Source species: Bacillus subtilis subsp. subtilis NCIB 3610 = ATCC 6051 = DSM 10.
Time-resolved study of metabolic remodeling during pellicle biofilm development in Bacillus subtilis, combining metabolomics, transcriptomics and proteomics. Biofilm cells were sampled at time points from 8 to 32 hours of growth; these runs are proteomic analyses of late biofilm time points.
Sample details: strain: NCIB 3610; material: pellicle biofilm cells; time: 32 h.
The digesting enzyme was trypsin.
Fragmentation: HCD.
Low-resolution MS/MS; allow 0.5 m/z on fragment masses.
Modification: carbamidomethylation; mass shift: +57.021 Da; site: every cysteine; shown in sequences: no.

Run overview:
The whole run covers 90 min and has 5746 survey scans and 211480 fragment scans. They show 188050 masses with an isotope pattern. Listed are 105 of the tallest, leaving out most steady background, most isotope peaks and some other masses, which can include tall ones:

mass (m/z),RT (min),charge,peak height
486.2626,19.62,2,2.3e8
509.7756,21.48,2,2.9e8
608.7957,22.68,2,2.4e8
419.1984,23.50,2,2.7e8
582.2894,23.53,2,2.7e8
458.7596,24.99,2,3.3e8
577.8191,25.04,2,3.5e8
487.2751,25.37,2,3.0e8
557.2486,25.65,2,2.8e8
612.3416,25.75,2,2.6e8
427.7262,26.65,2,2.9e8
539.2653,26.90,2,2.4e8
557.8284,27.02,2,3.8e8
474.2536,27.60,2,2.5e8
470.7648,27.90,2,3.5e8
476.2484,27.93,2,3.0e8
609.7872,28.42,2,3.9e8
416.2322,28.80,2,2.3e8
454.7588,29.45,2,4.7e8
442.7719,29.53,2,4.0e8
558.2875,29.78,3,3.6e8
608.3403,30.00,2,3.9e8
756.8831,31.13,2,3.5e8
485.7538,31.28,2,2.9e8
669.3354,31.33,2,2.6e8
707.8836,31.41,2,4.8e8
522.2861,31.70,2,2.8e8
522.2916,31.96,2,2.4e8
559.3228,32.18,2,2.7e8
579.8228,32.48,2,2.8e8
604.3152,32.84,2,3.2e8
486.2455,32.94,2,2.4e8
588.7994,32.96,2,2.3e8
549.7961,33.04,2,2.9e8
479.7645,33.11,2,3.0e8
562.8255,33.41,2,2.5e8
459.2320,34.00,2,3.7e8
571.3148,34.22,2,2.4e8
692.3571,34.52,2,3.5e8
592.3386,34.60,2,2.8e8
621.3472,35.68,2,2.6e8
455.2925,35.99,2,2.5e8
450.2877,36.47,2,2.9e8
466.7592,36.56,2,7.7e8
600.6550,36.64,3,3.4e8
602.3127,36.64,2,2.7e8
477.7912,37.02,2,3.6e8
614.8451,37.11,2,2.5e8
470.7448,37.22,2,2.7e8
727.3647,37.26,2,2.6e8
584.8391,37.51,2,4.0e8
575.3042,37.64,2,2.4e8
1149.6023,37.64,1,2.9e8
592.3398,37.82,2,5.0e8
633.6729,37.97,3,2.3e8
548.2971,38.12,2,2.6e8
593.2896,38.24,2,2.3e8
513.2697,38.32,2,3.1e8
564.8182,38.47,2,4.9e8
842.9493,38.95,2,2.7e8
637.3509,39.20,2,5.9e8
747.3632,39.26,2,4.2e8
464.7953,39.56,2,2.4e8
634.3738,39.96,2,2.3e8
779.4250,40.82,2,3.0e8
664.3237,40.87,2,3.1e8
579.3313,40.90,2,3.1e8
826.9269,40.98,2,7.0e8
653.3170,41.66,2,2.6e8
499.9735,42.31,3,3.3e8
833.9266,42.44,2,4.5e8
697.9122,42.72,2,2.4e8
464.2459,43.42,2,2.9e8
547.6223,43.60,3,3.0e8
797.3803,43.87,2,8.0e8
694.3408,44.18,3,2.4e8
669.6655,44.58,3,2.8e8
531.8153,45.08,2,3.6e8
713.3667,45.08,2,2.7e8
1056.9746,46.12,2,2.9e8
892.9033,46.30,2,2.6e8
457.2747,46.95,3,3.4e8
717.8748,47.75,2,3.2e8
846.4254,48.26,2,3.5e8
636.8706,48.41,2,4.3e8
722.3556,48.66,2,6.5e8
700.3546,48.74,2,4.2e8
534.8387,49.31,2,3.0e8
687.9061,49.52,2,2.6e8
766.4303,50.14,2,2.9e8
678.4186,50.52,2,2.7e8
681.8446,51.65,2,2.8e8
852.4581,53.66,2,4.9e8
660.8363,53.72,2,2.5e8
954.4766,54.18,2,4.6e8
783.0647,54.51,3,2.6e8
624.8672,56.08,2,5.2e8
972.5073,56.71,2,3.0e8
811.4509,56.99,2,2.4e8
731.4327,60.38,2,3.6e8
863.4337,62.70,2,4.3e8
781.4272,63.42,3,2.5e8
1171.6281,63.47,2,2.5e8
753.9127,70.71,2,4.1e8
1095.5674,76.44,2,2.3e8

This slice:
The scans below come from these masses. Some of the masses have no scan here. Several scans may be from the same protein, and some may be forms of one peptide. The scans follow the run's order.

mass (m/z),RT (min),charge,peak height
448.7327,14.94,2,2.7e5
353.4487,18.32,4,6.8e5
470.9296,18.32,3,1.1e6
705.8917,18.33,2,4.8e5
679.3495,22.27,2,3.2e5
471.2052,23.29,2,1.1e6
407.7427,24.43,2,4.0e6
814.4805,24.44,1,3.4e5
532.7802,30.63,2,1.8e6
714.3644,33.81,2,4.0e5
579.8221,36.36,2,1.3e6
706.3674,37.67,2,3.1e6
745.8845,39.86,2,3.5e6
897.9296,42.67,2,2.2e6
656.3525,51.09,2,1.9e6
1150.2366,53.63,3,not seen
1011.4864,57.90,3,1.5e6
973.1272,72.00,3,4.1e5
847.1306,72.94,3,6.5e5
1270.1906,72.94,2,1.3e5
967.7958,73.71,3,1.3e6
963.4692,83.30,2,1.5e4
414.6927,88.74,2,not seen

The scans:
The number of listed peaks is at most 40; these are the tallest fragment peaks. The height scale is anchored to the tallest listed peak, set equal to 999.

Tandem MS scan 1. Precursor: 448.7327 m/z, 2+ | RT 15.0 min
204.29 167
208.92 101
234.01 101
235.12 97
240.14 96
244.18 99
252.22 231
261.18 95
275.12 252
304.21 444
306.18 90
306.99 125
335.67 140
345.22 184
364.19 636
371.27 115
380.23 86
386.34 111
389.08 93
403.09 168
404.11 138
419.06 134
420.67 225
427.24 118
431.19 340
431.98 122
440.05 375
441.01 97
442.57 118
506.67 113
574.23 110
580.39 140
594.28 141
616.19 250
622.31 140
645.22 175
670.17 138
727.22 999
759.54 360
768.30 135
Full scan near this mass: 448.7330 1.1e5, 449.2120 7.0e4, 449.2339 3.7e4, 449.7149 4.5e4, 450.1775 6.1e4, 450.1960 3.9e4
Best candidate: HNAGIEAGK
P(correct): 99%
Not ruled out: n/a
Protein: (S)-ureidoglycine--glyoxylate transaminase (pucG, O32148)
Fragment annotation:
204.29 → y2
275.12 → y3
574.23 → y6
645.22 → y7
759.54 → y8
252.22 → b2
622.31 → b6
234.01 → b2-18
306.18 → b3-17
380.23 → b4 or y8(2+)
440.05 → precursor-18(2+)

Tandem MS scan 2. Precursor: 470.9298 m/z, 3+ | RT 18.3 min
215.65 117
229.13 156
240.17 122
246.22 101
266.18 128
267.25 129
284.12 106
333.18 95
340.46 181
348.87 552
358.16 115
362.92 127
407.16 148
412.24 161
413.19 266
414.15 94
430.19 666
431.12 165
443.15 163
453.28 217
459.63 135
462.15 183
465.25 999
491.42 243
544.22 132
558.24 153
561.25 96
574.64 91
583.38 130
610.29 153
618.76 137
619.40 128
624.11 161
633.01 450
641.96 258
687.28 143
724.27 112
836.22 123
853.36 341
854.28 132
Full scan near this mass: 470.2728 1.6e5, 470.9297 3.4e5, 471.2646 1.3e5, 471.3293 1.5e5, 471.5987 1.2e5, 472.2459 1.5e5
Best candidate: KREFYEKPSVK
P(correct): 99%
Not ruled out: n/a
Protein: Small ribosomal subunit protein bS21 (rpsU, P21478)
Fragment annotation:
246.22 → y2
333.18 → y3
430.19 → y4
215.65 → y4(2+)
558.24 → y5
687.28 → y6
641.96 → y10(2+)
561.25 → b4
724.27 → b5
362.92 → b5(2+)
853.36 → b6
491.42 → b7(2+)
583.38 → b9(2+)
633.01 → b10(2+)
412.24 → y4-18
413.19 → y4-17
544.22 → b4-17
465.25 → precursor-18(3+)
431.12 → y4 M+1
854.28 → b6 M+1

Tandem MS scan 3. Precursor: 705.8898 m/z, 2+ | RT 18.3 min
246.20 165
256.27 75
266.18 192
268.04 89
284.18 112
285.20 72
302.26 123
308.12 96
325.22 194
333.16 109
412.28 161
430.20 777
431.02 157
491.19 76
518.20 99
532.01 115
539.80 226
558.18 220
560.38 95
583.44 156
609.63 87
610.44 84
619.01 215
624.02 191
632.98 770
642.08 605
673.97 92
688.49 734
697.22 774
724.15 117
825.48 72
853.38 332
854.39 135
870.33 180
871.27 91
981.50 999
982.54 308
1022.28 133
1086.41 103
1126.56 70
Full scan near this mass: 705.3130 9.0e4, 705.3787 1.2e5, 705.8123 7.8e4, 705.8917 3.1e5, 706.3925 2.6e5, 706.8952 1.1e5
The same neutral mass as scan 2, at another charge and at about the same time. Shared peaks include that scan's b6, b7(2+), b9(2+), y2, y3, y4, y5 and y10(2+).
Best candidate: KREFYEKPSVK
P(correct): 99%
Not ruled out: n/a
Protein: Small ribosomal subunit protein bS21 (rpsU, P21478)
Fragment annotation:
246.20 → y2
333.16 → y3
430.20 → y4
558.18 → y5
1126.56 → y9
642.08 → y10(2+)
285.20 → b2
853.38 → b6
981.50 → b7
491.19 → b7(2+)
539.80 → b8(2+)
583.44 → b9(2+)
412.28 → y4-18
268.04 → b2-17
825.48 → a6
632.98 → b10(2+) or y10-18(2+)
697.22 → precursor-18(2+)
431.02 → y4 M+1
854.39 → b6 M+1
982.54 → b7 M+1

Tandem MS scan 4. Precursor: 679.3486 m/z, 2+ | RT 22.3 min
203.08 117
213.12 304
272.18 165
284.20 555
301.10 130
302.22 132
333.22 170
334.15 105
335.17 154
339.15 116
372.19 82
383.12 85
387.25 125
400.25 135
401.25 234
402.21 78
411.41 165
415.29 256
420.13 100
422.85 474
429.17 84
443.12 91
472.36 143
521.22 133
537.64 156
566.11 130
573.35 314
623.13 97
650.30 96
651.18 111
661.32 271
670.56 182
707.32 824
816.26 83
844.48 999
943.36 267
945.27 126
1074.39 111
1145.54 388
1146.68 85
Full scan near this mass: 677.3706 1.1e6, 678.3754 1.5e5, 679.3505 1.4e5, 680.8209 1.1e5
Best candidate: IVAMVHGETSTGR
P(correct): 99%
Not ruled out: n/a
Protein: (S)-ureidoglycine--glyoxylate transaminase (pucG, O32148)
Fragment annotation:
333.22 → y3
420.13 → y4
521.22 → y5
650.30 → y6
707.32 → y7
844.48 → y8
422.85 → y8(2+)
943.36 → y9
472.36 → y9(2+)
1074.39 → y10
1145.54 → y11
573.35 → y11(2+)
213.12 → b2
284.20 → b3
415.29 → b4
387.25 → a4
670.56 → precursor-18(2+)
1146.68 → y11 M+1

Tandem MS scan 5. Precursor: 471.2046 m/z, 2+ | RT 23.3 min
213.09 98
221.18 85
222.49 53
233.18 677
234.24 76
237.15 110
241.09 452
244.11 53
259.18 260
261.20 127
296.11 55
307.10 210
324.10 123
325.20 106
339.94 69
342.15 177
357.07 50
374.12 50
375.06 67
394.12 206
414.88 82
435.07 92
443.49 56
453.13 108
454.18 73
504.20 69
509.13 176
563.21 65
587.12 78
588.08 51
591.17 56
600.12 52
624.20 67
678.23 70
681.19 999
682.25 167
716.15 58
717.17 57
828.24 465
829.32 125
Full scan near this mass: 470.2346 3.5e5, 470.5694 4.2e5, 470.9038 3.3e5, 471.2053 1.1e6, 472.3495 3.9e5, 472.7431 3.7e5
Best candidate: LFGDDSCK
P(correct): 99%
Not ruled out: n/a
Protein: (S)-ureidoglycine--glyoxylate transaminase (pucG, O32148)
Fragment annotation:
307.10 → y2
394.12 → y3
509.13 → y4
624.20 → y5
681.19 → y6
828.24 → y7
414.88 → y7(2+)
261.20 → b2
244.11 → b2-17
233.18 → a2
682.25 → y6 M+1
829.32 → y7 M+1

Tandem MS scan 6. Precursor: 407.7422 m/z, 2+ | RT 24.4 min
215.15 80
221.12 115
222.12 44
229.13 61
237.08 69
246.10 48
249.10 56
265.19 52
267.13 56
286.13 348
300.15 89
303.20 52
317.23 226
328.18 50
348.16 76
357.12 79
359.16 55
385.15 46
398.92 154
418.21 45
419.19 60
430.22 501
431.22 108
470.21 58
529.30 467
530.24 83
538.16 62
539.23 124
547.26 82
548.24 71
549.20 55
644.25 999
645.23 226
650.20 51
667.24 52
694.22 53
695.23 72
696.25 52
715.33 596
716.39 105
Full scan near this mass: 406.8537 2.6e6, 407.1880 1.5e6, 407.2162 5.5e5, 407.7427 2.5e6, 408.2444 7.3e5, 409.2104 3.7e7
Best candidate: VADVIAAR
P(correct): 99%
Not ruled out: n/a
Protein: (S)-ureidoglycine--glyoxylate transaminase (pucG, O32148)
Fragment annotation:
246.10 → y2
317.23 → y3
430.22 → y4
529.30 → y5
265.19 → y5(2+)
644.25 → y6
715.33 → y7
286.13 → b3
385.15 → b4
229.13 → y2-17
300.15 → y3-17
470.21 → a5
398.92 → precursor-18(2+)
431.22 → y4 M+1
530.24 → y5 M+1
645.23 → y6 M+1
716.39 → y7 M+1

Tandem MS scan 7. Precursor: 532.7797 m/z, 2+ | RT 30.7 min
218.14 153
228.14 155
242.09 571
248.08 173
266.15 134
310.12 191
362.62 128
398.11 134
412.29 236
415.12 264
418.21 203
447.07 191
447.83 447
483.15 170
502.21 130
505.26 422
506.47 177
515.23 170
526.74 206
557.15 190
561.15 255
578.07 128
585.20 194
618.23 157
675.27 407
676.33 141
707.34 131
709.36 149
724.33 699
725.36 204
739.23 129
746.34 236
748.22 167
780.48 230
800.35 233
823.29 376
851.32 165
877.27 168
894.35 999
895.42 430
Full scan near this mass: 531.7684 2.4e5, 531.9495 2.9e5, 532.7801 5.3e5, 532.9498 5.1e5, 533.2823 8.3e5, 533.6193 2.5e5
Best candidate: none found

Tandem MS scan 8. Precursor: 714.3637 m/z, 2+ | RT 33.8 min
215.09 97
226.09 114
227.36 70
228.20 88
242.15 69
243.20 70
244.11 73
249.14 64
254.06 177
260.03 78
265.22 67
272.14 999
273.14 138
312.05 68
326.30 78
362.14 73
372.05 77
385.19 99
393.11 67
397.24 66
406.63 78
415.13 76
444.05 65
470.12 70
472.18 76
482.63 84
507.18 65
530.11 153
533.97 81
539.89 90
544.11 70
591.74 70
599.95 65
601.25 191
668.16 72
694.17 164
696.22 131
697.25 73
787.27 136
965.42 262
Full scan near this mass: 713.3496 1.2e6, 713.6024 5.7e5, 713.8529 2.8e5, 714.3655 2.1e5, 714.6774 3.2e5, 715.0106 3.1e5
Best candidate: TIM(ox)TPGPVEVDPR
P(correct): 90%
Not ruled out: n/a
Protein: (S)-ureidoglycine--glyoxylate transaminase (pucG, O32148)
Fragment annotation:
272.14 → y2
965.42 → y9
533.97 → y10(2+)
215.09 → b2
362.14 → b3
254.06 → y2-18
696.22 → b7-18 or y6-18

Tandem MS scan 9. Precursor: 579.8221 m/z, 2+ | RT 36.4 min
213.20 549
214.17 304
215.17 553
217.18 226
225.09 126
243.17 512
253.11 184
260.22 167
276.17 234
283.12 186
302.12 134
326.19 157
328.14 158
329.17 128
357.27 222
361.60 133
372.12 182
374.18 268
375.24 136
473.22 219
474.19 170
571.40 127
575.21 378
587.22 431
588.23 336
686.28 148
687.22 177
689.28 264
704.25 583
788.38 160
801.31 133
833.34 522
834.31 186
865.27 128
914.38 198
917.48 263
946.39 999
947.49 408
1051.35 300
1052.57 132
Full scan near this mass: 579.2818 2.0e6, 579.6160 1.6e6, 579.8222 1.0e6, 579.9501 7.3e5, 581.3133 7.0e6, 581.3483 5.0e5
Best candidate: LVLEEGLETR
P(correct): 99%
Not ruled out: n/a
Protein: (S)-ureidoglycine--glyoxylate transaminase (pucG, O32148)
Fragment annotation:
276.17 → y2
575.21 → y5
704.25 → y6
833.34 → y7
946.39 → y8
213.20 → b2
326.19 → b3
686.28 → y6-18
687.22 → y6-17
834.31 → y7 M+1
947.49 → y8 M+1

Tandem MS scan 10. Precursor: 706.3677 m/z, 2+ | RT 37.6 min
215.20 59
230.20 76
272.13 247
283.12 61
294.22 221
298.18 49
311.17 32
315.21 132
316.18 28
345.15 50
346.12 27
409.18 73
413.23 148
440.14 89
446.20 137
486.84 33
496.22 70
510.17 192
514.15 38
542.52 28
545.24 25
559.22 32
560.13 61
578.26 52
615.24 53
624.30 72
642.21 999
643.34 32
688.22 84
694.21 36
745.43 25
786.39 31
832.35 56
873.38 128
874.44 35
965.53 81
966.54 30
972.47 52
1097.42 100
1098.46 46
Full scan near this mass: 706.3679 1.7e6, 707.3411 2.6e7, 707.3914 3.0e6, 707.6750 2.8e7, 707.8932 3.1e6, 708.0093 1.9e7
Against scan 8, this peptide measures about 15.99 Da lighter. The peaks in common include that scan's b2, y2 and y9.
Best candidate: TIMTPGPVEVDPR
P(correct): 90%
Not ruled out: n/a
Protein: (S)-ureidoglycine--glyoxylate transaminase (pucG, O32148)
Fragment annotation:
272.13 → y2
615.24 → y5
965.53 → y9
215.20 → b2
966.54 → y9 M+1

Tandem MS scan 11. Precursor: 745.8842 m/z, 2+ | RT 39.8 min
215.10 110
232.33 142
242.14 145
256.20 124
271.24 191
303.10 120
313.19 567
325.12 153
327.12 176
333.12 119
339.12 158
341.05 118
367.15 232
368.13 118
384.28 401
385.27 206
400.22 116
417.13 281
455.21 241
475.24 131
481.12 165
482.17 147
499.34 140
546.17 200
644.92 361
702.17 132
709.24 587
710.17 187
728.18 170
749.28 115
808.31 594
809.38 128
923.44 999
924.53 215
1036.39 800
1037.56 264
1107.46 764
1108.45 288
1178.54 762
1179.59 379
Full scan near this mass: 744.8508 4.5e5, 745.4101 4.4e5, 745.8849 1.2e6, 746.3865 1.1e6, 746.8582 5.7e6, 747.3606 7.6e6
Best candidate: ALQAALDVYENAGR
P(correct): 99%
Not ruled out: n/a
Protein: (S)-ureidoglycine--glyoxylate transaminase (pucG, O32148)
Fragment annotation:
303.10 → y3
417.13 → y4
546.17 → y5
709.24 → y6
808.31 → y7
923.44 → y8
1036.39 → y9
1107.46 → y10
1178.54 → y11
313.19 → b3
384.28 → b4
455.21 → b5
215.10 → y2-17
644.92 → y12-18(2+)
367.15 → b4-17
710.17 → y6 M+1
809.38 → y7 M+1
924.53 → y8 M+1
1037.56 → y9 M+1
1108.45 → y10 M+1
1179.59 → y11 M+1

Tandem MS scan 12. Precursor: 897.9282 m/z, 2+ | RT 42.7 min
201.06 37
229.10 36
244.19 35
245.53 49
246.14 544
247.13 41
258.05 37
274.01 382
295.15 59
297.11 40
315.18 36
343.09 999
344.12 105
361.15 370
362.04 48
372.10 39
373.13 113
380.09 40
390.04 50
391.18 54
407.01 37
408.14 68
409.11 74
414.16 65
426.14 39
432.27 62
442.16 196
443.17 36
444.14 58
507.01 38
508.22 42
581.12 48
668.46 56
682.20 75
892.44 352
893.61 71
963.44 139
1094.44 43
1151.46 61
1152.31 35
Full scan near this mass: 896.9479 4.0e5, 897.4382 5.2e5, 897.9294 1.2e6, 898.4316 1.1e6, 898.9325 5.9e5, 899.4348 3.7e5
Best candidate: CLSVPSGMAPITYNER
P(correct): 99%
Not ruled out: n/a
Protein: (S)-ureidoglycine--glyoxylate transaminase (pucG, O32148)
Fragment annotation:
581.12 → y4
682.20 → y5
892.44 → y7
963.44 → y8
1094.44 → y9
1151.46 → y10
668.46 → y12(2+)
274.01 → b2
361.15 → b3
343.09 → b3-18
442.16 → b4-18
246.14 → a2
432.27 → a4
362.04 → b3 M+1
443.17 → b4-18 M+1
893.61 → y7 M+1
1152.31 → y10 M+1

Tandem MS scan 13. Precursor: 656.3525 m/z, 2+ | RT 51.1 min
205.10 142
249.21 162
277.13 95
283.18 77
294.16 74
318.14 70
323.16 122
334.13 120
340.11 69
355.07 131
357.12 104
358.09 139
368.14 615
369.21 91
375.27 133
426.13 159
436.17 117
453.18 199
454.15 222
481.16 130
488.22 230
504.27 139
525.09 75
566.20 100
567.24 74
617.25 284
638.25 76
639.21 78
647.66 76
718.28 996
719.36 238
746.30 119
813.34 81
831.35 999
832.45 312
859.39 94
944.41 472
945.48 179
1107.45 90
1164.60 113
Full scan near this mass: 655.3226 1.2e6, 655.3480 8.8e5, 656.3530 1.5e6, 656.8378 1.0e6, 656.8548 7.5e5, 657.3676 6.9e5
Best candidate: FGYLLTEIAER
P(correct): 99%
Not ruled out: n/a
Protein: (S)-ureidoglycine--glyoxylate transaminase (pucG, O32148)
Fragment annotation:
375.27 → y3
488.22 → y4
617.25 → y5
718.28 → y6
831.35 → y7
944.41 → y8
1107.45 → y9
1164.60 → y10
205.10 → b2
368.14 → b3
481.16 → b4
357.12 → y3-18
358.09 → y3-17
813.34 → y7-18
340.11 → a3
453.18 → a4
369.21 → b3 M+1
719.36 → y6 M+1
832.45 → y7 M+1
945.48 → y8 M+1

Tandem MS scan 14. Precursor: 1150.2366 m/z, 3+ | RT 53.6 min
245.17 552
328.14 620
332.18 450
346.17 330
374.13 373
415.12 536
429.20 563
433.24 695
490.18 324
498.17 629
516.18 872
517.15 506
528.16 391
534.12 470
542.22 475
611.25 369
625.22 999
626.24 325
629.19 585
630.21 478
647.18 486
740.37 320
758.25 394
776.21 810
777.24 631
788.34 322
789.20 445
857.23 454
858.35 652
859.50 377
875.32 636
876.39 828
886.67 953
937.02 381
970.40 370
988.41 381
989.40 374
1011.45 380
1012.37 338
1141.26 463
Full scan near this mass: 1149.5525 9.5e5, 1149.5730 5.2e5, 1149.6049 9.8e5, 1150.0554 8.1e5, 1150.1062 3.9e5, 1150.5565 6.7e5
Best candidate: unassigned

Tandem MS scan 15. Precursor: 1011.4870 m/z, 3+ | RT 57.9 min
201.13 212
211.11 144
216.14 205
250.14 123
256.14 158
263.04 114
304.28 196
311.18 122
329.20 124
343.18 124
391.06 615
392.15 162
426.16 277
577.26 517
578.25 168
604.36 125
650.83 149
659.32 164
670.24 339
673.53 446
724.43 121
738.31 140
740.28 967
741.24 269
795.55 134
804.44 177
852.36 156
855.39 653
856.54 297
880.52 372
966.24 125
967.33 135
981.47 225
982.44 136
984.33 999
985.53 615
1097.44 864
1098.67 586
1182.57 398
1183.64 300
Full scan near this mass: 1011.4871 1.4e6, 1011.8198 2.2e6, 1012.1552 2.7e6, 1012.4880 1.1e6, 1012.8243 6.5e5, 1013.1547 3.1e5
Best candidate: AALSGNRPITSNYFDLSQLEDYWSER
P(correct): 99%
Not ruled out: n/a
Protein: (S)-ureidoglycine--glyoxylate transaminase (pucG, O32148)
Fragment annotation:
391.06 → y3
577.26 → y4
740.28 → y5
855.39 → y6
984.33 → y7
1097.44 → y8
256.14 → b3
343.18 → b4
670.24 → b7
880.52 → b9
981.47 → b10
1182.57 → b12
673.53 → b13(2+)
804.44 → b15(2+)
967.33 → y7-17
795.55 → b15-18(2+)
738.31 → b14-17(2+) or b14-18(2+)
392.15 → y3 M+1
578.25 → y4 M+1
741.24 → y5 M+1
856.54 → y6 M+1
982.44 → b10 M+1
985.53 → y7 M+1
1183.64 → b12 M+1

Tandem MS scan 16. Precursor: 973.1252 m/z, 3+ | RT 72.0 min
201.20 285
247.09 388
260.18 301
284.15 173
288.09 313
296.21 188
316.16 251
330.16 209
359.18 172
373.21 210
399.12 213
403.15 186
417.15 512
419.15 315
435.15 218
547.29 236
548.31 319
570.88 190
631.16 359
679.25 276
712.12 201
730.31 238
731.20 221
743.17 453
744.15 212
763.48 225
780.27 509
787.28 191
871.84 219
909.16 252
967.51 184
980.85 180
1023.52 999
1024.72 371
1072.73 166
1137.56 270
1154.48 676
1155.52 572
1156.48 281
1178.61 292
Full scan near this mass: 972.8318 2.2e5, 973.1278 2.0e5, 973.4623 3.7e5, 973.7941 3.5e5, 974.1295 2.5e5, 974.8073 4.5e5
Best candidate: VM(ox)STPVVGQFDPAFTGIMNETMEMLR
P(correct): 99%
Not ruled out: n/a
Protein: (S)-ureidoglycine--glyoxylate transaminase (pucG, O32148)
Fragment annotation:
288.09 → y2
419.15 → y3
548.31 → y4
679.25 → y5
780.27 → y6
1023.52 → y8
1154.48 → y9
247.09 → b2
435.15 → b4
631.16 → b6
730.31 → b7
417.15 → b4-18
316.16 → b3-18 or b6(2+)
787.28 → b8 or y13(2+)
1024.72 → y8 M+1
1155.52 → y9 M+1

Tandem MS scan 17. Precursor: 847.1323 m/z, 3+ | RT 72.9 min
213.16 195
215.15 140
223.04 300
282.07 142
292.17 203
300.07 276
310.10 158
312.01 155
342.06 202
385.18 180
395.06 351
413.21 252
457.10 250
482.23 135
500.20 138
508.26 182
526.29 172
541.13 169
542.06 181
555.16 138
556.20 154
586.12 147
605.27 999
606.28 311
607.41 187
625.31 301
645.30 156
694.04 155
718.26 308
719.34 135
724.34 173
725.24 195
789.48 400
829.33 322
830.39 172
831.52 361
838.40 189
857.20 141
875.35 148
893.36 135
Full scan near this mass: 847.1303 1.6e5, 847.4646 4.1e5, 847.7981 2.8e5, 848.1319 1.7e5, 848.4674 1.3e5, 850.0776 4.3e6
Best candidate: AGIEAVLASVIEPEDDVLIPIYGR
P(correct): 90%
Not ruled out: n/a
Protein: (S)-ureidoglycine--glyoxylate transaminase (pucG, O32148)
Fragment annotation:
395.06 → y3
508.26 → y4
605.27 → y5
718.26 → y6
831.52 → y7
645.30 → y11(2+)
694.04 → y12(2+)
541.13 → b6
725.24 → b8
893.36 → b10-18
606.28 → y5 M+1
719.34 → y6 M+1

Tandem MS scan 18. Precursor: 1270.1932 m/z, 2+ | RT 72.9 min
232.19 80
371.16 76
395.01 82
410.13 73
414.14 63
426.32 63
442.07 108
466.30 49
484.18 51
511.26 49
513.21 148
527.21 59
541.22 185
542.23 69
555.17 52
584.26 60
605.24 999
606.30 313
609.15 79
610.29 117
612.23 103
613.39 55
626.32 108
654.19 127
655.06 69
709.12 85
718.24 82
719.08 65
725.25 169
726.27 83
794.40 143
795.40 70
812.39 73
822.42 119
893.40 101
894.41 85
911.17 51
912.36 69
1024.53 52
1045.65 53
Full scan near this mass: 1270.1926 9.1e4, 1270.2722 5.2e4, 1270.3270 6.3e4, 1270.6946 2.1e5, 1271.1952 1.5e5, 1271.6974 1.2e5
Same neutral mass as scan 17, at another charge and at about the same time. The peaks in common include scan 17's b6, b8, y3, y5 and y6.
Best candidate: AGIEAVLASVIEPEDDVLIPIYGR
P(correct): 99%
Not ruled out: n/a
Protein: (S)-ureidoglycine--glyoxylate transaminase (pucG, O32148)
Fragment annotation:
232.19 → y2
395.01 → y3
605.24 → y5
718.24 → y6
1045.65 → y9
371.16 → b4
442.07 → b5
541.22 → b6
654.19 → b7
725.25 → b8
812.39 → b9
1024.53 → b11
912.36 → y8-18
794.40 → b9-18
893.40 → b10-18
414.14 → a5
513.21 → a6
626.32 → a7
542.23 → b6 M+1
606.30 → y5 M+1
655.06 → b7 M+1
726.27 → b8 M+1
795.40 → b9-18 M+1

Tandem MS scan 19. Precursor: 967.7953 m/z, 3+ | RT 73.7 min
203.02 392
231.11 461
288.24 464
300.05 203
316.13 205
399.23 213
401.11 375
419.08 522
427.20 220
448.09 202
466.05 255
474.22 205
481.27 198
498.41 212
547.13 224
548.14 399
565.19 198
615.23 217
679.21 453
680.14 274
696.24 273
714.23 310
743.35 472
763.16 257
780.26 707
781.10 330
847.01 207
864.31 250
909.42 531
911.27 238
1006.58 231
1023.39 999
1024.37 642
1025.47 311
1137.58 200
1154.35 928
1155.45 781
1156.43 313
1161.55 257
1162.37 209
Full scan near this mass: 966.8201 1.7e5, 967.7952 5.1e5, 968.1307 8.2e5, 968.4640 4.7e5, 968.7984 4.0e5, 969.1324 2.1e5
Relative to scan 16, the neutral mass is about 15.99 Da lighter. Recurring here: that scan's y2, y4, y5, y6, y8 and y9. Shifted by that mass: that scan's b2 to 231.11, b6 to 615.23, b7 to 714.23.
Best candidate: VMSTPVVGQFDPAFTGIMNETMEMLR
P(correct): 90%
Not ruled out: n/a
Protein: (S)-ureidoglycine--glyoxylate transaminase (pucG, O32148)
Fragment annotation:
288.24 → y2
548.14 → y4
679.21 → y5
780.26 → y6
909.42 → y7
1023.39 → y8
1154.35 → y9
231.11 → b2
615.23 → b6
714.23 → b7
1161.55 → b11
763.16 → y6-17
300.05 → b3-18
696.24 → b7-18
203.02 → a2
743.35 → a8
401.11 → y3-18 or b4-18
419.08 → b4 or y3
781.10 → y6 M+1
1024.37 → y8 M+1
1155.45 → y9 M+1
1162.37 → b11 M+1

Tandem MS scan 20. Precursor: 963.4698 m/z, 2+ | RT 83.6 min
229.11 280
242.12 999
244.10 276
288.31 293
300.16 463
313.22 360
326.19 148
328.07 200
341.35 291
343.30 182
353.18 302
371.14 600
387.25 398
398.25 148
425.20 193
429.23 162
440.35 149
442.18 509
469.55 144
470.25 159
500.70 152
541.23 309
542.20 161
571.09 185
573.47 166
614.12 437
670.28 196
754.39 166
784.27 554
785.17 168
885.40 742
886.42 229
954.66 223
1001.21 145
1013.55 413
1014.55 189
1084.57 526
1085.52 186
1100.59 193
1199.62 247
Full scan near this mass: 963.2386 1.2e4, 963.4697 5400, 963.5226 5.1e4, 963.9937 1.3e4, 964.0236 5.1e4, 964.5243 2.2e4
Best candidate: not identified

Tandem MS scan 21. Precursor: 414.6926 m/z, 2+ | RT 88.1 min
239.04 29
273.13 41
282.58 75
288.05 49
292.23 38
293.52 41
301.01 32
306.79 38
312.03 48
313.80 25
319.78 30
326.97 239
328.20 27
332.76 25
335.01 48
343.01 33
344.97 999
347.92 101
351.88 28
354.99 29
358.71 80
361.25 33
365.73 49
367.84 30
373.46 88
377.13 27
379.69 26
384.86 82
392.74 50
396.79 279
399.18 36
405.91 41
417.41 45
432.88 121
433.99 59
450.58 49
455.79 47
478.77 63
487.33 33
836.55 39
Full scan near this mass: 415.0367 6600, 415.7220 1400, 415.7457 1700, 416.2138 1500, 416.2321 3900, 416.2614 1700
Best candidate: no peptide assigned

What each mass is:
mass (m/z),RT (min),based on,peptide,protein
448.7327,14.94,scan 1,HNAGIEAGK,pucG
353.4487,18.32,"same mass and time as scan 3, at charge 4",KREFYEKPSVK,rpsU
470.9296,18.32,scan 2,KREFYEKPSVK,rpsU
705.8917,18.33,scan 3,KREFYEKPSVK,rpsU
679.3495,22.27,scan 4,IVAMVHGETSTGR,pucG
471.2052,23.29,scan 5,LFGDDSCK,pucG
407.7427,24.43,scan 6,VADVIAAR,pucG
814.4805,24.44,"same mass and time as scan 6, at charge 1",VADVIAAR,pucG
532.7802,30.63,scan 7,unknown,-
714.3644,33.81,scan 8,TIM(ox)TPGPVEVDPR,pucG
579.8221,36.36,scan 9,LVLEEGLETR,pucG
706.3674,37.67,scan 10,TIMTPGPVEVDPR,pucG
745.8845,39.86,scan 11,ALQAALDVYENAGR,pucG
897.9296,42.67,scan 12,CLSVPSGMAPITYNER,pucG
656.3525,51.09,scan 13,FGYLLTEIAER,pucG
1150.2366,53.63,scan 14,unknown,-
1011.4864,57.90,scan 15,AALSGNRPITSNYFDLSQLEDYWSER,pucG
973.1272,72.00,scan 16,VM(ox)STPVVGQFDPAFTGIMNETMEMLR,pucG
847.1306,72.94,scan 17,AGIEAVLASVIEPEDDVLIPIYGR,pucG
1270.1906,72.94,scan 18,AGIEAVLASVIEPEDDVLIPIYGR,pucG
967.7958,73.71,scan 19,VMSTPVVGQFDPAFTGIMNETMEMLR,pucG
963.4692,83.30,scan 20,unknown,-
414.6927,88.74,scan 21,unknown,-

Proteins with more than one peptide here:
- Scans 1, 4, 5, 6, 8, 9, 10, 11, 12, 13, 15, 16, 17, 18 and 19: 12 peptides of (S)-ureidoglycine--glyoxylate transaminase (pucG, O32148). These scans cover residues 13-25, 29-54, 73-107, 139-151, 199-222, 236-261, 282-291, 313-320 and 390-412 of its 416 residues.